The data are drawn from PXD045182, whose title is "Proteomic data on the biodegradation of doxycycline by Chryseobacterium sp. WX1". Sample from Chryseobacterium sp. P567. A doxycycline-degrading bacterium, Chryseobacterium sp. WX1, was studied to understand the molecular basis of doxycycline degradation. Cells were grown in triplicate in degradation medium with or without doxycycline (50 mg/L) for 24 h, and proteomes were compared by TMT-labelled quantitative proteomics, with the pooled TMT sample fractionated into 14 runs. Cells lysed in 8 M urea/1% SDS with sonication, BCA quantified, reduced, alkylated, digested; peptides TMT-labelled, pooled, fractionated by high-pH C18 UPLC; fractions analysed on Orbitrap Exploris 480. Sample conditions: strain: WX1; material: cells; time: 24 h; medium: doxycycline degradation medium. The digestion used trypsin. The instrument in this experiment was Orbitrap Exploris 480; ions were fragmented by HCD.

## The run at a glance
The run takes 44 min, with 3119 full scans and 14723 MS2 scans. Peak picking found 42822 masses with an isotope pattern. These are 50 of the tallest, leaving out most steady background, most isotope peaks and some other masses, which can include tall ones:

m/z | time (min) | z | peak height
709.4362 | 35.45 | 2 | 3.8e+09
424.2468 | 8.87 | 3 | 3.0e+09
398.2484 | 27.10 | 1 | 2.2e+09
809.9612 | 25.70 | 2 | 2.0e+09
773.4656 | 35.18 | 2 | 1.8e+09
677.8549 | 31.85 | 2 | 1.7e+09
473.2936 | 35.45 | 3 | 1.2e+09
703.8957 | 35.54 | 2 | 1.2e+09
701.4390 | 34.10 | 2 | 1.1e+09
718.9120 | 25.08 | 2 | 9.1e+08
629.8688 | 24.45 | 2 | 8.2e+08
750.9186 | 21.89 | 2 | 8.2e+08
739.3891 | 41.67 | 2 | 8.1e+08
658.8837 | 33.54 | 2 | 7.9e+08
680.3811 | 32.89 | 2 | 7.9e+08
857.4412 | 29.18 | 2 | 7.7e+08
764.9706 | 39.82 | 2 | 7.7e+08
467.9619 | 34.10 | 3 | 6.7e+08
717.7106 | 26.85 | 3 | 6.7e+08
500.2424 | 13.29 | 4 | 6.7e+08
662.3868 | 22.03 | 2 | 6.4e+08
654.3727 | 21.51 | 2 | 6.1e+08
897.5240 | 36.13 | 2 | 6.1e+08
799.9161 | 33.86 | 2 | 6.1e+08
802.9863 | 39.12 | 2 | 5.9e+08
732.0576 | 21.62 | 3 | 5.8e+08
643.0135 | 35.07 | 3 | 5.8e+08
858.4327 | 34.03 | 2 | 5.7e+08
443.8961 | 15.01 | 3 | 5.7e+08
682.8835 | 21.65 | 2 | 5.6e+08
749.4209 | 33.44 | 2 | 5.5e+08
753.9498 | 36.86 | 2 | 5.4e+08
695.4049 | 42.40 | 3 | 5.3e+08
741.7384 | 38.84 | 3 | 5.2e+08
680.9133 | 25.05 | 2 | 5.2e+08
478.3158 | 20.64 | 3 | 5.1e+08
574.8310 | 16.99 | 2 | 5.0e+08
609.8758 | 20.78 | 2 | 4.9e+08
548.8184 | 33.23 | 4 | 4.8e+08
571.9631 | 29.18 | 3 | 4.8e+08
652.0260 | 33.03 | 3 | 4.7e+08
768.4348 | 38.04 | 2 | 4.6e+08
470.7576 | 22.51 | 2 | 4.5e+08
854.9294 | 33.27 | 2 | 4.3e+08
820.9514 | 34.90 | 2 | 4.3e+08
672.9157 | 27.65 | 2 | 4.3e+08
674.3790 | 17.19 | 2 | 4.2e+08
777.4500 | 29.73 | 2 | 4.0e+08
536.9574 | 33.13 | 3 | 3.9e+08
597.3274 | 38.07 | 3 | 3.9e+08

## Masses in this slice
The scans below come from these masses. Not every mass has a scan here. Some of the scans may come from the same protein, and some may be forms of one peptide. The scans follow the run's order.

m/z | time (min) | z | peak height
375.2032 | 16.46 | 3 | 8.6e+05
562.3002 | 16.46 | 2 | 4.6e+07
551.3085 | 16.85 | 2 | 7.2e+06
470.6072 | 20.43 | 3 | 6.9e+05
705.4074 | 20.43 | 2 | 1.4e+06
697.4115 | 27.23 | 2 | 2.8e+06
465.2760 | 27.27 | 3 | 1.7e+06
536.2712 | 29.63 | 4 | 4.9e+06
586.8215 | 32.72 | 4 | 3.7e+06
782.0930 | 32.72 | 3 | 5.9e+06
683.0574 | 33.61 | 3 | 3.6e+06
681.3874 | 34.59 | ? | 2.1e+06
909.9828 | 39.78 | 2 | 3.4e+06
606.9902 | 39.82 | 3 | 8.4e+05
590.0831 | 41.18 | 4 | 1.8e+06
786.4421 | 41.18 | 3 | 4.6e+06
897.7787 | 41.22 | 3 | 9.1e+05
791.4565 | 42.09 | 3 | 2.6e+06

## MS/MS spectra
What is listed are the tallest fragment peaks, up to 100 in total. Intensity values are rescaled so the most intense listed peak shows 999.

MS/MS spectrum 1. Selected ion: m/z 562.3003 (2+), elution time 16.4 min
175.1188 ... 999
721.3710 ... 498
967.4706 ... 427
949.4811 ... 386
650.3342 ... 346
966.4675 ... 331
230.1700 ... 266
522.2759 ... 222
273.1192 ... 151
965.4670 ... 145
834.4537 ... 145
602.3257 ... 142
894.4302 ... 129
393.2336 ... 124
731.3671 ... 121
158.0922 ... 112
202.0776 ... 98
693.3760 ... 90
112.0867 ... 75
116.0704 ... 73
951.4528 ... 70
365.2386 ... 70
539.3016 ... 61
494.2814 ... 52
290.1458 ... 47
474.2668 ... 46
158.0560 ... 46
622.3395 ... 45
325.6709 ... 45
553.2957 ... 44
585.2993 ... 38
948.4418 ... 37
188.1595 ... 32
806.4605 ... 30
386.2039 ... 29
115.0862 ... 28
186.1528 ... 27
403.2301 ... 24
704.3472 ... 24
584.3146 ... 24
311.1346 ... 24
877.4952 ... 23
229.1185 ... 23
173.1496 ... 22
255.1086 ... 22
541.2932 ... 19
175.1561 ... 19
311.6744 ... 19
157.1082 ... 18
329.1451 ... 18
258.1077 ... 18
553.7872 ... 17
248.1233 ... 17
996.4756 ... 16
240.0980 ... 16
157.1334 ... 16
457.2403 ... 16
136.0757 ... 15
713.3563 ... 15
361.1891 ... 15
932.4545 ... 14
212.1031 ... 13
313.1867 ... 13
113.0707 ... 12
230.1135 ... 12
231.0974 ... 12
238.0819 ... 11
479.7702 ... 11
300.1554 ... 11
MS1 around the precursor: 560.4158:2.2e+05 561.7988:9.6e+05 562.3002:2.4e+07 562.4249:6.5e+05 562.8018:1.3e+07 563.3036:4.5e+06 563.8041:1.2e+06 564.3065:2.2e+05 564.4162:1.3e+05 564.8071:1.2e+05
Rank 1: [TMT6plex]-YEQAIDR
Estimated probability: 0.99
From: a variant or close relative of DUF853 family protein (EG352_14145, A0AAD0YUZ5, Chryseobacterium indologenes)
Peaks accounted for: imm R-NH3 at 112.0867, imm Y at 136.0757, y1-H2O at 157.1082, y1-NH3 at 158.0922, y1 at 175.1188, internal-ID at 229.1185, internal-EQ-CO at 230.1135, intact tag at 230.1700, internal-EQ-H2O at 240.0980, internal-EQ at 258.1077, y2-NH3 at 273.1192, y2 at 290.1458, internal-AID at 300.1554, internal-EQA-H2O at 311.1346, internal-QAI at 313.1867, internal-EQA at 329.1451, a1 at 365.2386, y3-NH3 at 386.2039, b1 at 393.2336, y3 at 403.2301, y4-NH3 at 457.2403, y4 at 474.2668, a2 at 494.2814, b2 at 522.2759, precursor-H2O 2+ at 553.2957, precursor-NH3 2+ at 553.7872, y5-H2O at 584.3146, y5-NH3 at 585.2993, y5 at 602.3257, a3 at 622.3395, b3 at 650.3342, a4 at 693.3760, b4-NH3 at 704.3472, y6-H2O at 713.3563, b4 at 721.3710, y6 at 731.3671, a5 at 806.4605, b5 at 834.4537, b6-NH3 at 932.4545, b6 at 949.4811

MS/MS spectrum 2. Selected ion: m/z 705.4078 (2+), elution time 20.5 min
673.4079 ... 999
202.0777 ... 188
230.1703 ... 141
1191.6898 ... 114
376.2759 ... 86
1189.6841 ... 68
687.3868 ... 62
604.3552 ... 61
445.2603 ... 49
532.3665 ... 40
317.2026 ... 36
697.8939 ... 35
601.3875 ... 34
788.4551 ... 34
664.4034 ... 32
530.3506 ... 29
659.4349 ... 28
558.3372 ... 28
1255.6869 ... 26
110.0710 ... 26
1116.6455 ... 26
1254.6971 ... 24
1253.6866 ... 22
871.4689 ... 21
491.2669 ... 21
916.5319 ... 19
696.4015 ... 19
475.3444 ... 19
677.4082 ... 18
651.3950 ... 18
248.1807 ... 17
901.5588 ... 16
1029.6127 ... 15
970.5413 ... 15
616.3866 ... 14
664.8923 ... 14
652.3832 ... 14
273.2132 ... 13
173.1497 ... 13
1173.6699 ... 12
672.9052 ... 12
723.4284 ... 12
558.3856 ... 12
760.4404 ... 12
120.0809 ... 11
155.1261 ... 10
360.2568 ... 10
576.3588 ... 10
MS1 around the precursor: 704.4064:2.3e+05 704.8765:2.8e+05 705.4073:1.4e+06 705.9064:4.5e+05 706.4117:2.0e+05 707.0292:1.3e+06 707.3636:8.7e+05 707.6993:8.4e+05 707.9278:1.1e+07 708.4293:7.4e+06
Rank 1: [TMT6plex]-SQIETM[Oxidation]VK[TMT6plex]
Estimated probability: 0.90
From: DUF853 family protein (EG352_14145, A0AAD0YUZ5, Chryseobacterium indologenes)
Peaks accounted for: intact tag at 230.1703, b1 at 317.2026, y1 at 376.2759, b2 at 445.2603, y2 at 475.3444, a3 at 530.3506, y3-CH4SO at 558.3856, precursor-CH4SO 2+ at 673.4079, b4 at 687.3868, precursor-H2O 2+ at 696.4015, y4 at 723.4284, b6-CH4SO at 871.4689, y6-CH4SO at 901.5588, b7-CH4SO at 970.5413, y7-CH4SO at 1029.6127

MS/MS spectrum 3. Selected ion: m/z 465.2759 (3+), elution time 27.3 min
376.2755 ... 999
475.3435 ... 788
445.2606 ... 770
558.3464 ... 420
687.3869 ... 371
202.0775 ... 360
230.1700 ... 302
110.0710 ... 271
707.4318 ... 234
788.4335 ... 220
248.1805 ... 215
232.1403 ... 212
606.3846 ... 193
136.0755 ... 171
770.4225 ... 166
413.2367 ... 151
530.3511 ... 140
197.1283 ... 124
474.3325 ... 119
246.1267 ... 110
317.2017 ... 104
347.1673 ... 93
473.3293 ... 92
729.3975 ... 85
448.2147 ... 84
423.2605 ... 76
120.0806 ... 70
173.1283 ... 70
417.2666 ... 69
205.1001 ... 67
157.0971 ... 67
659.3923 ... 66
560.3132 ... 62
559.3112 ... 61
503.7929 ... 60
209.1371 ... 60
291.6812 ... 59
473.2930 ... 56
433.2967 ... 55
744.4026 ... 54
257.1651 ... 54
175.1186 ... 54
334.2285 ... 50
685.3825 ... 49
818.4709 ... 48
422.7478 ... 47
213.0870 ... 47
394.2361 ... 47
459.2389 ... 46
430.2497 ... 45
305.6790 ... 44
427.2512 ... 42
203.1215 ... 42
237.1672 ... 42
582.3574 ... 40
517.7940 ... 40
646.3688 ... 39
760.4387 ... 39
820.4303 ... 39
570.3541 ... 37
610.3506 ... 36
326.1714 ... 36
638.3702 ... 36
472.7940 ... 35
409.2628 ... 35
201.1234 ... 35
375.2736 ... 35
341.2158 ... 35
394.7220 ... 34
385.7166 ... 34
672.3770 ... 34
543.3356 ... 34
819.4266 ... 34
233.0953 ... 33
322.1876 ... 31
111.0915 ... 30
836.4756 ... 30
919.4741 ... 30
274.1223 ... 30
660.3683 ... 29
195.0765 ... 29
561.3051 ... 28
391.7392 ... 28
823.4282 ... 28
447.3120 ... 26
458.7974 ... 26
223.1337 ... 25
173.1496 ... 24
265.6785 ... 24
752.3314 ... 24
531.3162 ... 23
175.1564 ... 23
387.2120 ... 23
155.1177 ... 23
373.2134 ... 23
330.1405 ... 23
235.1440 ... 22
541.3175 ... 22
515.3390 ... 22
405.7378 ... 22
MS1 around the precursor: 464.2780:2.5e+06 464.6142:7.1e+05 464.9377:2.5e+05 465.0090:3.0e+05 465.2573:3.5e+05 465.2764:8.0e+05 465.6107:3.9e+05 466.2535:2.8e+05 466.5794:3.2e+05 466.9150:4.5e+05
Against scan 2, this peptide measures about 16.00 Da lighter. The peaks in common include that scan's b1, b2, b4, y1 and y2. Shifted by that mass: that scan's y4 to 707.4318.
Rank 1: [TMT6plex]-SQIETMVK[TMT6plex]
Estimated probability: 0.99
From: DUF853 family protein (EG352_14145, A0AAD0YUZ5, Chryseobacterium indologenes)
Peaks accounted for: internal-TM-CO at 205.1001, intact tag at 230.1700, internal-TM at 233.0953, b1 at 317.2017, y1 at 376.2755, a2 at 417.2666, b2-H2O at 427.2512, b2 at 445.2606, y2 at 475.3435, a3 at 530.3511, b3-NH3 at 541.3175, b3 at 558.3464, y3 at 606.3846, a4 at 659.3923, b4 at 687.3869, y4 at 707.4318, a5 at 760.4387, b5-H2O at 770.4225, b5 at 788.4335, y5-H2O at 818.4709, y5 at 836.4756, b6 at 919.4741

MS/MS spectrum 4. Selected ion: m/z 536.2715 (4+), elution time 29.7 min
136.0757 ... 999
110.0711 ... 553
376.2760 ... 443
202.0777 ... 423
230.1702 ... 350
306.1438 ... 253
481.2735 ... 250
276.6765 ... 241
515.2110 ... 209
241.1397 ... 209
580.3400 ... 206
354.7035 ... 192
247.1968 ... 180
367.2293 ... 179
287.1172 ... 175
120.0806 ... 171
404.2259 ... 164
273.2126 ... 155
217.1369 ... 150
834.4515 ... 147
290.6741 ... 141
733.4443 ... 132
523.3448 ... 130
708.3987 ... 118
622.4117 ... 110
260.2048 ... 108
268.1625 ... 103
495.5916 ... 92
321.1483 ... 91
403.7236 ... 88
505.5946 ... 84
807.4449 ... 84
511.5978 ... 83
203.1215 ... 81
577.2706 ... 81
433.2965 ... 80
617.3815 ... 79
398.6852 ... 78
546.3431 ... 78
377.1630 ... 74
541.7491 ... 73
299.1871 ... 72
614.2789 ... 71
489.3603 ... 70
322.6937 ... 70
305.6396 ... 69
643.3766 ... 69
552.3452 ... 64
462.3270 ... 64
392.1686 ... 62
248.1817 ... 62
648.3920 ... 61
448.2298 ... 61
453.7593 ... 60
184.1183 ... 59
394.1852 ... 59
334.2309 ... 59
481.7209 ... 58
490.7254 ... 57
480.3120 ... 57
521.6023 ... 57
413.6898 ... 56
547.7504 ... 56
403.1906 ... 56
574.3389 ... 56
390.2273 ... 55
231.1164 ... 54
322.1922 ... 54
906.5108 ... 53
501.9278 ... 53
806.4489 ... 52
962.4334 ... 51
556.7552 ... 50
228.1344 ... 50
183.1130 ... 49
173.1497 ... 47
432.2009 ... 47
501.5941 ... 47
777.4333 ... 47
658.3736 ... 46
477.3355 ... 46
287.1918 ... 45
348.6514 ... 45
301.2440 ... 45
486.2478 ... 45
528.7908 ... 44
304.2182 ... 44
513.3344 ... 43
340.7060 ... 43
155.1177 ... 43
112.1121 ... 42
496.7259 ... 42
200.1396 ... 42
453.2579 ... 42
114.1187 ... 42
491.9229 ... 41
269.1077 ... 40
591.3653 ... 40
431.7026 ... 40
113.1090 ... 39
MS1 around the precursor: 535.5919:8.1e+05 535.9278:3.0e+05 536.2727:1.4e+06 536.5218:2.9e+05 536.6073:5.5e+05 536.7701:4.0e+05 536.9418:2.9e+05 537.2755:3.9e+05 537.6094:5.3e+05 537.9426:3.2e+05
Rank 1: [TMT6plex]-HNVQVMIEGPGHVPMHM
Estimated probability: 0.99
From: Phosphomethylpyrimidine synthase (thiC, A0A411DNY9, Chryseobacterium indologenes)
Peaks accounted for: imm H at 110.0711, b1 2+ at 184.1183, intact tag at 230.1702, b2 2+ at 241.1397, y2-H2O at 269.1077, y2 at 287.1172, b3 2+ at 290.6741, b4 2+ at 354.7035, b1 at 367.2293, b2 at 481.2735, y9 2+ at 481.7209, y4 at 515.2110, a3 at 552.3452, b3 at 580.3400, y5 at 614.2789, b4 at 708.3987, y9 at 962.4334

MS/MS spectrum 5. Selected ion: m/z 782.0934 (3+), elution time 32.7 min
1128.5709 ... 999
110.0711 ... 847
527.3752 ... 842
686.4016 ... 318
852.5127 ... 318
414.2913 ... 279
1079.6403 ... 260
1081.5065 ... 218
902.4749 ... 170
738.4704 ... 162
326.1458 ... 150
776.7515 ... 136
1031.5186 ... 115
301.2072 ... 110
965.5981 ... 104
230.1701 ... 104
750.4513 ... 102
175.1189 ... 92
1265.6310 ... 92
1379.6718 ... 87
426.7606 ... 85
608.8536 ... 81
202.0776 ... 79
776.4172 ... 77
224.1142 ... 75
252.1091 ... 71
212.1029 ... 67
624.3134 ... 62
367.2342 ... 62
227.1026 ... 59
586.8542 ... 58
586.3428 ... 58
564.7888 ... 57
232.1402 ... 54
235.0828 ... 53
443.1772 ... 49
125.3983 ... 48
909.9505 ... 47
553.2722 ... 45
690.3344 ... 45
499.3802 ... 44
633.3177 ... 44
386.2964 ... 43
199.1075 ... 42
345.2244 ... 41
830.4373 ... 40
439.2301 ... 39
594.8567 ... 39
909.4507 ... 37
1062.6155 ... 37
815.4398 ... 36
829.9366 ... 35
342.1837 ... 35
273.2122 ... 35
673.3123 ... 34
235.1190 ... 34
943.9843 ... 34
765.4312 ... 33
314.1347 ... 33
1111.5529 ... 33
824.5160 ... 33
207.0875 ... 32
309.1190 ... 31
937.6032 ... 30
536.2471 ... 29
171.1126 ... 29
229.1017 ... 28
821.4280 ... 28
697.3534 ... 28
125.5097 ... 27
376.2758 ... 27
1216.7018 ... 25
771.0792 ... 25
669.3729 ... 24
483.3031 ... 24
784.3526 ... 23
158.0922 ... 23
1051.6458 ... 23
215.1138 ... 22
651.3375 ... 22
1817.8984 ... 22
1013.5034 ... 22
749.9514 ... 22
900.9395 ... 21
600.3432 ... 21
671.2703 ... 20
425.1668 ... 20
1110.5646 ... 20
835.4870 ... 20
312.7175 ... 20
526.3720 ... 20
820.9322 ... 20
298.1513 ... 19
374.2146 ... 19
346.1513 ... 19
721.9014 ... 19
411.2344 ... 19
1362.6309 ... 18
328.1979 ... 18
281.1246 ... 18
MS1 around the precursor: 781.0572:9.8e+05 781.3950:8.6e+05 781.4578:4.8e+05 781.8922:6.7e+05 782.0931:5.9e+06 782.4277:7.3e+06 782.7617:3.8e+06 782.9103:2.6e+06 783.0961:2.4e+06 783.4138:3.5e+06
Rank 1: [TMT6plex]-AIIPNNINHPESEPMIIGR
Estimated probability: 0.99
From: Phosphomethylpyrimidine synthase (thiC, A0A411DNY9, Chryseobacterium indologenes)
Peaks accounted for: imm H at 110.0711, y1-NH3 at 158.0922, internal-IG at 171.1126, y1 at 175.1189, internal-PE-CO at 199.1075, internal-PN at 212.1029, y2-NH3 at 215.1138, internal-NH-CO at 224.1142, internal-PE at 227.1026, internal-PM at 229.1017, intact tag at 230.1701, y2 at 232.1402, internal-HP at 235.1190, internal-NH at 252.1091, a1 at 273.2122, b1 at 301.2072, internal-PES at 314.1347, internal-PNN at 326.1458, y3-NH3 at 328.1979, internal-PMI at 342.1837, y3 at 345.2244, a2 at 386.2964, b2 at 414.2913, internal-IPNN at 439.2301, internal-PESE at 443.1772, a3 at 499.3802, b3 at 527.3752, internal-PNNIN at 553.2722, y10 2+ at 564.7888, b9-NH3 2+ at 600.3432, b9 2+ at 608.8536, y11-H2O 2+ at 624.3134, y11 2+ at 633.3177, y6-NH3 at 669.3729, internal-PESEPM at 671.2703, y6 at 686.4016, y12 2+ at 690.3344, b11 2+ at 721.9014, b5 at 738.4704, precursor-NH3 3+ at 776.4172, precursor-NH3 3+ isotope at 776.7515, y7 at 815.4398, b13-H2O 2+ at 820.9322, b13-NH3 2+ at 821.4280, a6 at 824.5160, b13 2+ at 829.9366, b13 2+ isotope at 830.4373, b6-NH3 at 835.4870, b6 at 852.5127, y16-NH3 2+ at 900.9395, y8 at 902.4749, y16 2+ at 909.4507, y16 2+ isotope at 909.9505, a7 at 937.6032, b15 2+ at 943.9843, b7 at 965.5981, y9-H2O at 1013.5034, y9 at 1031.5186, a8 at 1051.6458, b8-NH3 at 1062.6155, b8 at 1079.6403, y10-H2O at 1110.5646, y10-NH3 at 1111.5529, y10 at 1128.5709, b9 at 1216.7018, y11 at 1265.6310, y12 at 1379.6718, y16 at 1817.8984

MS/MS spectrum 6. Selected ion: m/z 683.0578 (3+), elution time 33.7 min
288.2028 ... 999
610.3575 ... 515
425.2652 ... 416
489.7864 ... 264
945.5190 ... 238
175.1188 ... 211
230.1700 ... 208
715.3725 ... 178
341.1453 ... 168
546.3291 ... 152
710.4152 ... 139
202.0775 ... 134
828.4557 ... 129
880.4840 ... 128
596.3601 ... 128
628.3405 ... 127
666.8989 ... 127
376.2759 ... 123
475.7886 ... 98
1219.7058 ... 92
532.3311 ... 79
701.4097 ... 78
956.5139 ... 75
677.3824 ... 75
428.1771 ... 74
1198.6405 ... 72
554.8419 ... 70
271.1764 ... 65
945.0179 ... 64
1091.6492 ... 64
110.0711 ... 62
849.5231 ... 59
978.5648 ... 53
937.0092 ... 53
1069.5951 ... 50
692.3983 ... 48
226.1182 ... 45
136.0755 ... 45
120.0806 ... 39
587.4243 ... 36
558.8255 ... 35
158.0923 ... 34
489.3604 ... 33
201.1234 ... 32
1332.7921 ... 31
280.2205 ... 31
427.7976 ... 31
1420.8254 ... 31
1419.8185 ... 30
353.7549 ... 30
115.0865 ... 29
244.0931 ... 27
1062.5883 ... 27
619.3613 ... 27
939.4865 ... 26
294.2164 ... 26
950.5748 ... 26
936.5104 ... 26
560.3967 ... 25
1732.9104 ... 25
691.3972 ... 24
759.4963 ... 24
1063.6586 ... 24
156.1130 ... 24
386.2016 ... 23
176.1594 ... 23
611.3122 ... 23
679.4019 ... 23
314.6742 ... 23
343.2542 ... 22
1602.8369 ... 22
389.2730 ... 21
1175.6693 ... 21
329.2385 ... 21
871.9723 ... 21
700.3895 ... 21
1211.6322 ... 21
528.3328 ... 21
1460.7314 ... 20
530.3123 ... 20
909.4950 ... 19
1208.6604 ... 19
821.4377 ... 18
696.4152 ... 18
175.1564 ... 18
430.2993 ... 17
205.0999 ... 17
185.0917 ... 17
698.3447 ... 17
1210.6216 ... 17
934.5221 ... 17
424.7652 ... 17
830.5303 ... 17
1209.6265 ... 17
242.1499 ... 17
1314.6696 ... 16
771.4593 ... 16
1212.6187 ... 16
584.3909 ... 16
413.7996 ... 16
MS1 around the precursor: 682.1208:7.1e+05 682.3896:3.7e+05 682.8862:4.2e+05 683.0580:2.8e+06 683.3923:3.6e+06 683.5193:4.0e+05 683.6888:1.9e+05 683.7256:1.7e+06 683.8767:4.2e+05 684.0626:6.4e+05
Rank 1: [TMT6plex]-K[TMT6plex]FDELQISPQDIR
Estimated probability: 0.99
From: Phenylacetate-coenzyme A ligase (EU348_20010, A0A411DSI5, Chryseobacterium indologenes)
Peaks accounted for: imm F at 120.0806, y1-NH3 at 158.0923, y1 at 175.1188, internal-SP at 185.0917, internal-IS at 201.1234, internal-PQ at 226.1182, intact tag at 230.1700, internal-LQ at 242.1499, internal-QD at 244.0931, y2-NH3 at 271.1764, y2 at 288.2028, b1 2+ at 294.2164, y5 2+ at 314.6742, internal-PQD at 341.1453, y3-NH3 at 386.2016, b3 2+ at 425.2652, internal-SPQD at 428.1771, b4 2+ at 489.7864, b5 2+ at 546.3291, b1 at 587.4243, b6 2+ at 610.3575, y5-NH3 at 611.3122, y5 at 628.3405, b7 2+ at 666.8989, precursor-NH3 3+ at 677.3824, y6-NH3 at 698.3447, b8-H2O 2+ at 701.4097, b8 2+ at 710.4152, y6 at 715.3725, y7 at 828.4557, b3 at 849.5231, b11-NH3 2+ at 871.9723, b11 2+ at 880.4840, y8-NH3 at 939.4865, a4 at 950.5748, y8 at 956.5139, b4 at 978.5648, a5 at 1063.6586, y9 at 1069.5951, b5 at 1091.6492, y10 at 1198.6405, b6 at 1219.7058, b7 at 1332.7921, b8 at 1419.8185, b8 isotope at 1420.8254, y12 at 1460.7314

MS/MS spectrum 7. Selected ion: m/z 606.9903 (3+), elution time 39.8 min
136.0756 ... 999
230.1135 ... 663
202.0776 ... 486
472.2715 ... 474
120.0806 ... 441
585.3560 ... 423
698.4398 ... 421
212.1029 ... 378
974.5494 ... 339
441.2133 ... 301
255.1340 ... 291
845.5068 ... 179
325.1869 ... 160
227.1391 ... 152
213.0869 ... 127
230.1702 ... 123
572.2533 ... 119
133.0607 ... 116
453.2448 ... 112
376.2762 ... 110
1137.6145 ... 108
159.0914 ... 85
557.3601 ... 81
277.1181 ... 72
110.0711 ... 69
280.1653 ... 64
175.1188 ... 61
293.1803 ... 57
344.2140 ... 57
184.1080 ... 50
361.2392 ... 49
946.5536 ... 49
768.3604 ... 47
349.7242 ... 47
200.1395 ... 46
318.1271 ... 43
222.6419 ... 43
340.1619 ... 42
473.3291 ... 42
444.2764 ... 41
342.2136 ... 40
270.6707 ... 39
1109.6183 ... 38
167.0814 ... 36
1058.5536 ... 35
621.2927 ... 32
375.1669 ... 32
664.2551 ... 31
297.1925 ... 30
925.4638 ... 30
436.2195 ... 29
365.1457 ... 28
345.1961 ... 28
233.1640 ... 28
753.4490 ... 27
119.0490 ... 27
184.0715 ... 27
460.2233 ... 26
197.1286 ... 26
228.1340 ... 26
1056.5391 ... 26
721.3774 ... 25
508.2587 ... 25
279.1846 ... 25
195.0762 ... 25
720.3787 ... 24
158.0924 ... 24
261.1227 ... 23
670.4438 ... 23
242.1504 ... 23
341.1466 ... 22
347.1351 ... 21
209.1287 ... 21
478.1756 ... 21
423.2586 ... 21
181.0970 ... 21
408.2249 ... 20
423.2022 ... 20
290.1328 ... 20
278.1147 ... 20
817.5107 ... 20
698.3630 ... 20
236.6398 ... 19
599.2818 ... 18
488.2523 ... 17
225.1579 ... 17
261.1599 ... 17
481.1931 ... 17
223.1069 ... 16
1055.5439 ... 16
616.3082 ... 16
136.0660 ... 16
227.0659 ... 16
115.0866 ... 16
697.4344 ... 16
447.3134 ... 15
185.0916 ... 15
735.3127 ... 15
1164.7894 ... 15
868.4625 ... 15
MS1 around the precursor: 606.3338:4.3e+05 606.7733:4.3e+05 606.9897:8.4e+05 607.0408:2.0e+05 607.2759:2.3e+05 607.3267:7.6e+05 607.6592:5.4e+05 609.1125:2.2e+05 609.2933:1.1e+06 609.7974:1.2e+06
Rank 1: [TMT6plex]-NQILFEYPNIQPN
Estimated probability: 0.99
From: Gfo/Idh/MocA family oxidoreductase (EU348_10305, A0A411DMG7, Chryseobacterium indologenes)
Peaks accounted for: imm F at 120.0806, y1 at 133.0607, imm Y at 136.0756, internal-NI-CO at 200.1395, y2-H2O at 212.1029, y2-NH3 at 213.0869, internal-NI at 228.1340, y2 at 230.1135, intact tag at 230.1702, internal-LF-CO at 233.1640, internal-QI at 242.1504, internal-YP at 261.1227, internal-LF at 261.1599, internal-FE at 277.1181, internal-PNI at 325.1869, y3-H2O at 340.1619, y3-NH3 at 341.1466, b1 at 344.2140, internal-YPN at 375.1669, a2 at 444.2764, y4-H2O at 453.2448, b2 at 472.2715, internal-YPNI at 488.2523, a3 at 557.3601, b3 at 585.3560, a4 at 670.4438, b4 at 698.4398, a5 at 817.5107, b5 at 845.5068, a6 at 946.5536, b6 at 974.5494, a7 at 1109.6183, b7 at 1137.6145

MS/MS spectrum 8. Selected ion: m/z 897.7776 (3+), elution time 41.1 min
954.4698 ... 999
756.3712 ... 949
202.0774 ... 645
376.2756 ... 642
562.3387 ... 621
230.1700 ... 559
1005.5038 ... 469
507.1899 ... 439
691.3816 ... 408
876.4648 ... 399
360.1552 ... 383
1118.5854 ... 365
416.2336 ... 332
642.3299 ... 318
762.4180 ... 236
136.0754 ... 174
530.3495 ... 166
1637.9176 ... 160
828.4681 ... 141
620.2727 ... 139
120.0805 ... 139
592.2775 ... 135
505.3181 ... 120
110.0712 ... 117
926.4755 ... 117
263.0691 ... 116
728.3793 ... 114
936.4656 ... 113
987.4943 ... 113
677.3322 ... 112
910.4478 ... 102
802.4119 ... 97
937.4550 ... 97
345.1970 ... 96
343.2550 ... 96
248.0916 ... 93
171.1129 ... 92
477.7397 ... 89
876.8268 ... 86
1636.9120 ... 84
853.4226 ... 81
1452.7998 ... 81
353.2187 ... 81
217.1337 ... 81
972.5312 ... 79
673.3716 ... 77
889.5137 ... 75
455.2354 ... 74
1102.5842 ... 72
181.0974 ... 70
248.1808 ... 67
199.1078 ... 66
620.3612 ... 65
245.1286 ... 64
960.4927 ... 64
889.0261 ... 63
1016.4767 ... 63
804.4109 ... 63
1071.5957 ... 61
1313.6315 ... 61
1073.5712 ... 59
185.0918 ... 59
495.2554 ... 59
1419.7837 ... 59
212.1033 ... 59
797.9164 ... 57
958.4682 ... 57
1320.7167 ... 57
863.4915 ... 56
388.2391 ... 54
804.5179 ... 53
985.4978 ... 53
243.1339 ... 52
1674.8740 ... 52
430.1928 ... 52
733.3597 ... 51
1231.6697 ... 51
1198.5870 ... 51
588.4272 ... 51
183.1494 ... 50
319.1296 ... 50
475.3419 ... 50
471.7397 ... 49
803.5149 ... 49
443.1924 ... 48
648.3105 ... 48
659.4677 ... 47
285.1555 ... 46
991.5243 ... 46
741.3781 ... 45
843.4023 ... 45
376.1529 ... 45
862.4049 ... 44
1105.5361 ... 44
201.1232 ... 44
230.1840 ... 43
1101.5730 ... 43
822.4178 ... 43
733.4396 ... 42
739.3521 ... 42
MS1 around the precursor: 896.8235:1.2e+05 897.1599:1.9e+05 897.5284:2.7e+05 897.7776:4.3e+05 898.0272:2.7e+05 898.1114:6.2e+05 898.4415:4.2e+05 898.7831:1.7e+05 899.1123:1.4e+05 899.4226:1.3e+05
Rank 1: [TMT6plex]-DAPENPTPFDM[Oxidation]IIENAEGEK[TMT6plex]
Estimated probability: 0.99
From: Gfo/Idh/MocA family oxidoreductase (EU348_10305, A0A411DMG7, Chryseobacterium indologenes)
Peaks accounted for: imm F at 120.0805, internal-PT-CO at 171.1129, internal-PT-H2O at 181.0974, internal-PT at 199.1078, internal-NP at 212.1033, internal-PF-CO at 217.1337, intact tag at 230.1700, internal-IE at 243.1339, internal-PF at 245.1286, internal-DM[Oxidation] at 263.0691, b1 at 345.1970, internal-PFD at 360.1552, internal-DM[Oxidation]I at 376.1529, y1 at 376.2756, a2 at 388.2391, b2 at 416.2336, y2 at 505.3181, internal-PFDM[Oxidation] at 507.1899, y3 at 562.3387, internal-PFDM[Oxidation]I at 620.2727, b4 at 642.3299, y4-H2O at 673.3716, y4 at 691.3816, a5 at 728.3793, internal-PFDM[Oxidation]II at 733.3597, b5-NH3 at 739.3521, b5 at 756.3712, y5 at 762.4180, b6 at 853.4226, y6 at 876.4648, a7 at 926.4755, b7-H2O at 936.4656, b7 at 954.4698, y7-H2O at 987.4943, y7 at 1005.5038, y8 at 1118.5854, b9 at 1198.5870, y9 at 1231.6697

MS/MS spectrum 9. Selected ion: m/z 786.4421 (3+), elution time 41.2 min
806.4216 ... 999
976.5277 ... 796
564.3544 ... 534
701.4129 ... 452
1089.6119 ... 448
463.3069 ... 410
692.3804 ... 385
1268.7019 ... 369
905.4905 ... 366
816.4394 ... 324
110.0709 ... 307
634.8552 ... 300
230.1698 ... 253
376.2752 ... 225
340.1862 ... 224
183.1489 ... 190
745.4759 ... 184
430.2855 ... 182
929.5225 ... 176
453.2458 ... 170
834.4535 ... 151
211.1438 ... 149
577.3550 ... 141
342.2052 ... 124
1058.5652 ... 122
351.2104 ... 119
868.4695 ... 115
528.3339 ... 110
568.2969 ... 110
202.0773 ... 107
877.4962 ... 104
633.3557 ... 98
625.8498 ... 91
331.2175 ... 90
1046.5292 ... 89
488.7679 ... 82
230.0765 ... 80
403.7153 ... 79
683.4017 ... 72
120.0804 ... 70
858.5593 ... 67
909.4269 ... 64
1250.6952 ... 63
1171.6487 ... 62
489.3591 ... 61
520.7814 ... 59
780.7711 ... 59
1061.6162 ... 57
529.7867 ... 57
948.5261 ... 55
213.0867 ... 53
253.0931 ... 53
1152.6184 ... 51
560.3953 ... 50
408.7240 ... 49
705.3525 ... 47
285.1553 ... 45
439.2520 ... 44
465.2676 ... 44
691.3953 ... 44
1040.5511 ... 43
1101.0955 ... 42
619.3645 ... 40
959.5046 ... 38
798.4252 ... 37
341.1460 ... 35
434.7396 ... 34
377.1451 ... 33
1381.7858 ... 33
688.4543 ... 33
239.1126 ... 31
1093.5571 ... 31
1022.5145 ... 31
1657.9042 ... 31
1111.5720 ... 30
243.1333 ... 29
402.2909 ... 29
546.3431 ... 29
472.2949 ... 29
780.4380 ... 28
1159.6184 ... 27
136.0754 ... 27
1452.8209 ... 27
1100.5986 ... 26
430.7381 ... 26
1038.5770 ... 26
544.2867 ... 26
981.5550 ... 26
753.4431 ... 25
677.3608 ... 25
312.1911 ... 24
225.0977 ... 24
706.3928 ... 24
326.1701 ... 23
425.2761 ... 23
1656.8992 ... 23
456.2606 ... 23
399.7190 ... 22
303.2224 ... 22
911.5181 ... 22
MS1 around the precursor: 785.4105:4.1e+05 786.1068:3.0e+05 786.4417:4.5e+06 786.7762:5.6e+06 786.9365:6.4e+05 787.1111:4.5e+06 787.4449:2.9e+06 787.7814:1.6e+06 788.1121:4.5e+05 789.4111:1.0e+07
Rank 1: [TMT6plex]-TVFDNVALPLELDHTSK[TMT6plex]
Estimated probability: 0.99
From: a variant or close relative of Cell division ATP-binding protein FtsE (metN, A0A0N0ZWM0, Chryseobacterium indologenes)
Peaks accounted for: imm H at 110.0709, imm F at 120.0804, internal-LP-CO at 183.1489, internal-LP at 211.1438, internal-DH-CO at 225.0977, internal-DN at 230.0765, intact tag at 230.1698, internal-HT at 239.1126, internal-LE at 243.1333, internal-DH at 253.0931, internal-NVA at 285.1553, a1 at 303.2224, b1 at 331.2175, internal-PLE at 340.1862, y4-H2O 2+ at 342.2052, y4 2+ at 351.2104, y1 at 376.2752, internal-FDN at 377.1451, y5-H2O 2+ at 399.7190, a2 at 402.2909, y5 2+ at 408.7240, b2 at 430.2855, y6-H2O 2+ at 456.2606, y2 at 463.3069, y6 2+ at 465.2676, y7-H2O 2+ at 520.7814, y7 2+ at 529.7867, y3-H2O at 546.3431, y3 at 564.3544, internal-PLELD at 568.2969, b3 at 577.3550, y9-H2O 2+ at 625.8498, y9 2+ at 634.8552, y4-H2O at 683.4017, y10 2+ at 691.3953, b4 at 692.3804, y4 at 701.4129, internal-PLELDH at 705.3525, precursor-H2O 3+ at 780.4380, precursor-NH3 3+ at 780.7711, y5-H2O at 798.4252, b5 at 806.4216, y5 at 816.4394, a6 at 877.4962, b6 at 905.4905, y6-H2O at 911.5181, y6 at 929.5225, b7-NH3 at 959.5046, b7 at 976.5277, y7-H2O at 1040.5511, y7 at 1058.5652, a8 at 1061.6162, b8 at 1089.6119, y8 at 1171.6487, y9-H2O at 1250.6952, y9 at 1268.7019, y10 at 1381.7858, y11 at 1452.8209, b13 at 1656.8992, b13 isotope at 1657.9042
Further peaks fit a co-eluting peptide: [TMT6plex]-EIFSQPDIDGGLIGGAALK[TMT6plex] (3+, m/z 787.11): b2 at 472.2949, y2 at 489.3591, y3 at 560.3953, b3 at 619.3645, y5 at 688.4543, b4 at 706.3928, y6 at 745.4759, b5 at 834.4535, y7 at 858.5593, b7 at 1046.5292, b8 at 1159.6184

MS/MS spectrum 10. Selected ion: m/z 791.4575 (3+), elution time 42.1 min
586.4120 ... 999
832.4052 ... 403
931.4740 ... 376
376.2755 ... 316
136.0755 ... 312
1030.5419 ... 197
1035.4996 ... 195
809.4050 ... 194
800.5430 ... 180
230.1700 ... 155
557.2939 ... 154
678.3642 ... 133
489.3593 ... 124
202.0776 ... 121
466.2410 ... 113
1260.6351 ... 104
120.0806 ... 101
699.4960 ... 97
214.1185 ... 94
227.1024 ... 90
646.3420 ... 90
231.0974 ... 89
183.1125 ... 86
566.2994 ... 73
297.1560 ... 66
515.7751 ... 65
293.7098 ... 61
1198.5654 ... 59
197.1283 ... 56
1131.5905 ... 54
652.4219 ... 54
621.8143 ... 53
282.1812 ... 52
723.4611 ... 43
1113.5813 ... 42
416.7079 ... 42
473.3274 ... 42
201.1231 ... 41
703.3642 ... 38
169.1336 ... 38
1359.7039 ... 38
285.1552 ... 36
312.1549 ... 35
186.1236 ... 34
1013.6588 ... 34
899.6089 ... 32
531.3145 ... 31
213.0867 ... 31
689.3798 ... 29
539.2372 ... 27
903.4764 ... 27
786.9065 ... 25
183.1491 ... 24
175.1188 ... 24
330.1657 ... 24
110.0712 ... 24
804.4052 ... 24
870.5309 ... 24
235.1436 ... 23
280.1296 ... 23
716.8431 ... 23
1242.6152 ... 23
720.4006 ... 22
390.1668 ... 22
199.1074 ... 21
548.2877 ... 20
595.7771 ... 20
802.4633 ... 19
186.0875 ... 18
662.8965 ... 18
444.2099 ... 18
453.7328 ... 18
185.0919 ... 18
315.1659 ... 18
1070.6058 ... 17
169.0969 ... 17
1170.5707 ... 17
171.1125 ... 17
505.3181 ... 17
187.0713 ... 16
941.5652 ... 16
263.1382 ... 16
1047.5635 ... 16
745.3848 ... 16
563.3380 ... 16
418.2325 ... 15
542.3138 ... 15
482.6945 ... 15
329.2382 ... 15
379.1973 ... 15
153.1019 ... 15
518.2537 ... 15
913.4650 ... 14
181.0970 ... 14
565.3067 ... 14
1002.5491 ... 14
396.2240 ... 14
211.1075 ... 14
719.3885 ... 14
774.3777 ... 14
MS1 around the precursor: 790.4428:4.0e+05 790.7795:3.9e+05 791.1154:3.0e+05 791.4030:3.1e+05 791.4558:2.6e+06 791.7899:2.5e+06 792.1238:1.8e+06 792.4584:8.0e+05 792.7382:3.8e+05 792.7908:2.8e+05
Rank 1: [TMT6plex]-GMLDGEVVTEVNVTIPLK[TMT6plex]
Estimated probability: 0.99
From: a variant or close relative of DUF853 family protein (EG352_14145, A0AAD0YUZ5, Chryseobacterium indologenes)
Peaks accounted for: internal-VT-H2O at 183.1125, internal-VN-CO at 186.1236, internal-GE at 187.0713, internal-VT at 201.1231, internal-TE-H2O at 213.0867, internal-VN at 214.1185, intact tag at 230.1700, internal-TE at 231.0974, y3 2+ at 293.7098, internal-NVT-H2O at 297.1560, internal-VTE-H2O at 312.1549, internal-NVT at 315.1659, internal-VTE at 330.1657, y1 at 376.2755, b2 at 418.2325, internal-TEVN at 444.2099, y2 at 489.3593, b3 at 531.3145, y3 at 586.4120, b4 at 646.3420, y4 at 699.4960, b5 at 703.3642, y5 at 800.5430, b6 at 832.4052, y6 at 899.6089, a7 at 903.4764, b7-H2O at 913.4650, b7 at 931.4740, a8 at 1002.5491, y7 at 1013.6588, b8 at 1030.5419, b9-H2O at 1113.5813, b9 at 1131.5905, b10-H2O at 1242.6152, b10 at 1260.6351, b11 at 1359.7039

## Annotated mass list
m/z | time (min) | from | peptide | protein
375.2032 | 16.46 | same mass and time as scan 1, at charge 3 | [TMT6plex]-YEQAIDR | a variant or close relative of DUF853 family protein (A0AAD0YUZ5)
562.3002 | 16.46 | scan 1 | [TMT6plex]-YEQAIDR | a variant or close relative of DUF853 family protein (A0AAD0YUZ5)
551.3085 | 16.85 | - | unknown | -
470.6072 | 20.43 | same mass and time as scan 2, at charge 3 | [TMT6plex]-SQIETM[Oxidation]VK[TMT6plex] | DUF853 family protein (A0AAD0YUZ5)
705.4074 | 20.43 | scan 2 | [TMT6plex]-SQIETM[Oxidation]VK[TMT6plex] | DUF853 family protein (A0AAD0YUZ5)
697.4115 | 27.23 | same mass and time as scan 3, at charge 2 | [TMT6plex]-SQIETMVK[TMT6plex] | DUF853 family protein (A0AAD0YUZ5)
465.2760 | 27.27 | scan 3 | [TMT6plex]-SQIETMVK[TMT6plex] | DUF853 family protein (A0AAD0YUZ5)
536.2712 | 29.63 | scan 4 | [TMT6plex]-HNVQVMIEGPGHVPMHM | thiC
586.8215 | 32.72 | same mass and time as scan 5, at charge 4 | [TMT6plex]-AIIPNNINHPESEPMIIGR | thiC
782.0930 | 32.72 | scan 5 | [TMT6plex]-AIIPNNINHPESEPMIIGR | thiC
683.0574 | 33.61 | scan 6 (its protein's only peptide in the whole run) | [TMT6plex]-K[TMT6plex]FDELQISPQDIR | Phenylacetate-coenzyme A ligase (A0A411DSI5) (rests on one peptide)
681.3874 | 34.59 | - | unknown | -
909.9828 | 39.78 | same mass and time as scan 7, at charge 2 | [TMT6plex]-NQILFEYPNIQPN | Gfo/Idh/MocA family oxidoreductase (A0A411DMG7)
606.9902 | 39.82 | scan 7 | [TMT6plex]-NQILFEYPNIQPN | Gfo/Idh/MocA family oxidoreductase (A0A411DMG7)
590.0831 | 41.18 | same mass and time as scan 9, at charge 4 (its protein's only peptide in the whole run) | [TMT6plex]-TVFDNVALPLELDHTSK[TMT6plex] | a variant or close relative of metN (rests on one peptide)
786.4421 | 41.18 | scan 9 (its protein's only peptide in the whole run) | [TMT6plex]-TVFDNVALPLELDHTSK[TMT6plex] | a variant or close relative of metN (rests on one peptide)
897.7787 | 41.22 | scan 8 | [TMT6plex]-DAPENPTPFDM[Oxidation]IIENAEGEK[TMT6plex] | Gfo/Idh/MocA family oxidoreductase (A0A411DMG7)
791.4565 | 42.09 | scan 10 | [TMT6plex]-GMLDGEVVTEVNVTIPLK[TMT6plex] | a variant or close relative of DUF853 family protein (A0AAD0YUZ5)

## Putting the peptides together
- Scans 1, 2, 3 and 10: 3 peptides of DUF853 family protein (EG352_14145, A0AAD0YUZ5, Chryseobacterium indologenes) or of its close relatives.
- Scans 4 and 5: 2 peptides of Phosphomethylpyrimidine synthase (thiC, A0A411DNY9, Chryseobacterium indologenes). These scans cover residues 194-212 and 408-424 of its 603 residues.
- Scans 7 and 8: 2 peptides of Gfo/Idh/MocA family oxidoreductase (EU348_10305, A0A411DMG7, Chryseobacterium indologenes). These scans cover residues 246-278 of its 320 residues.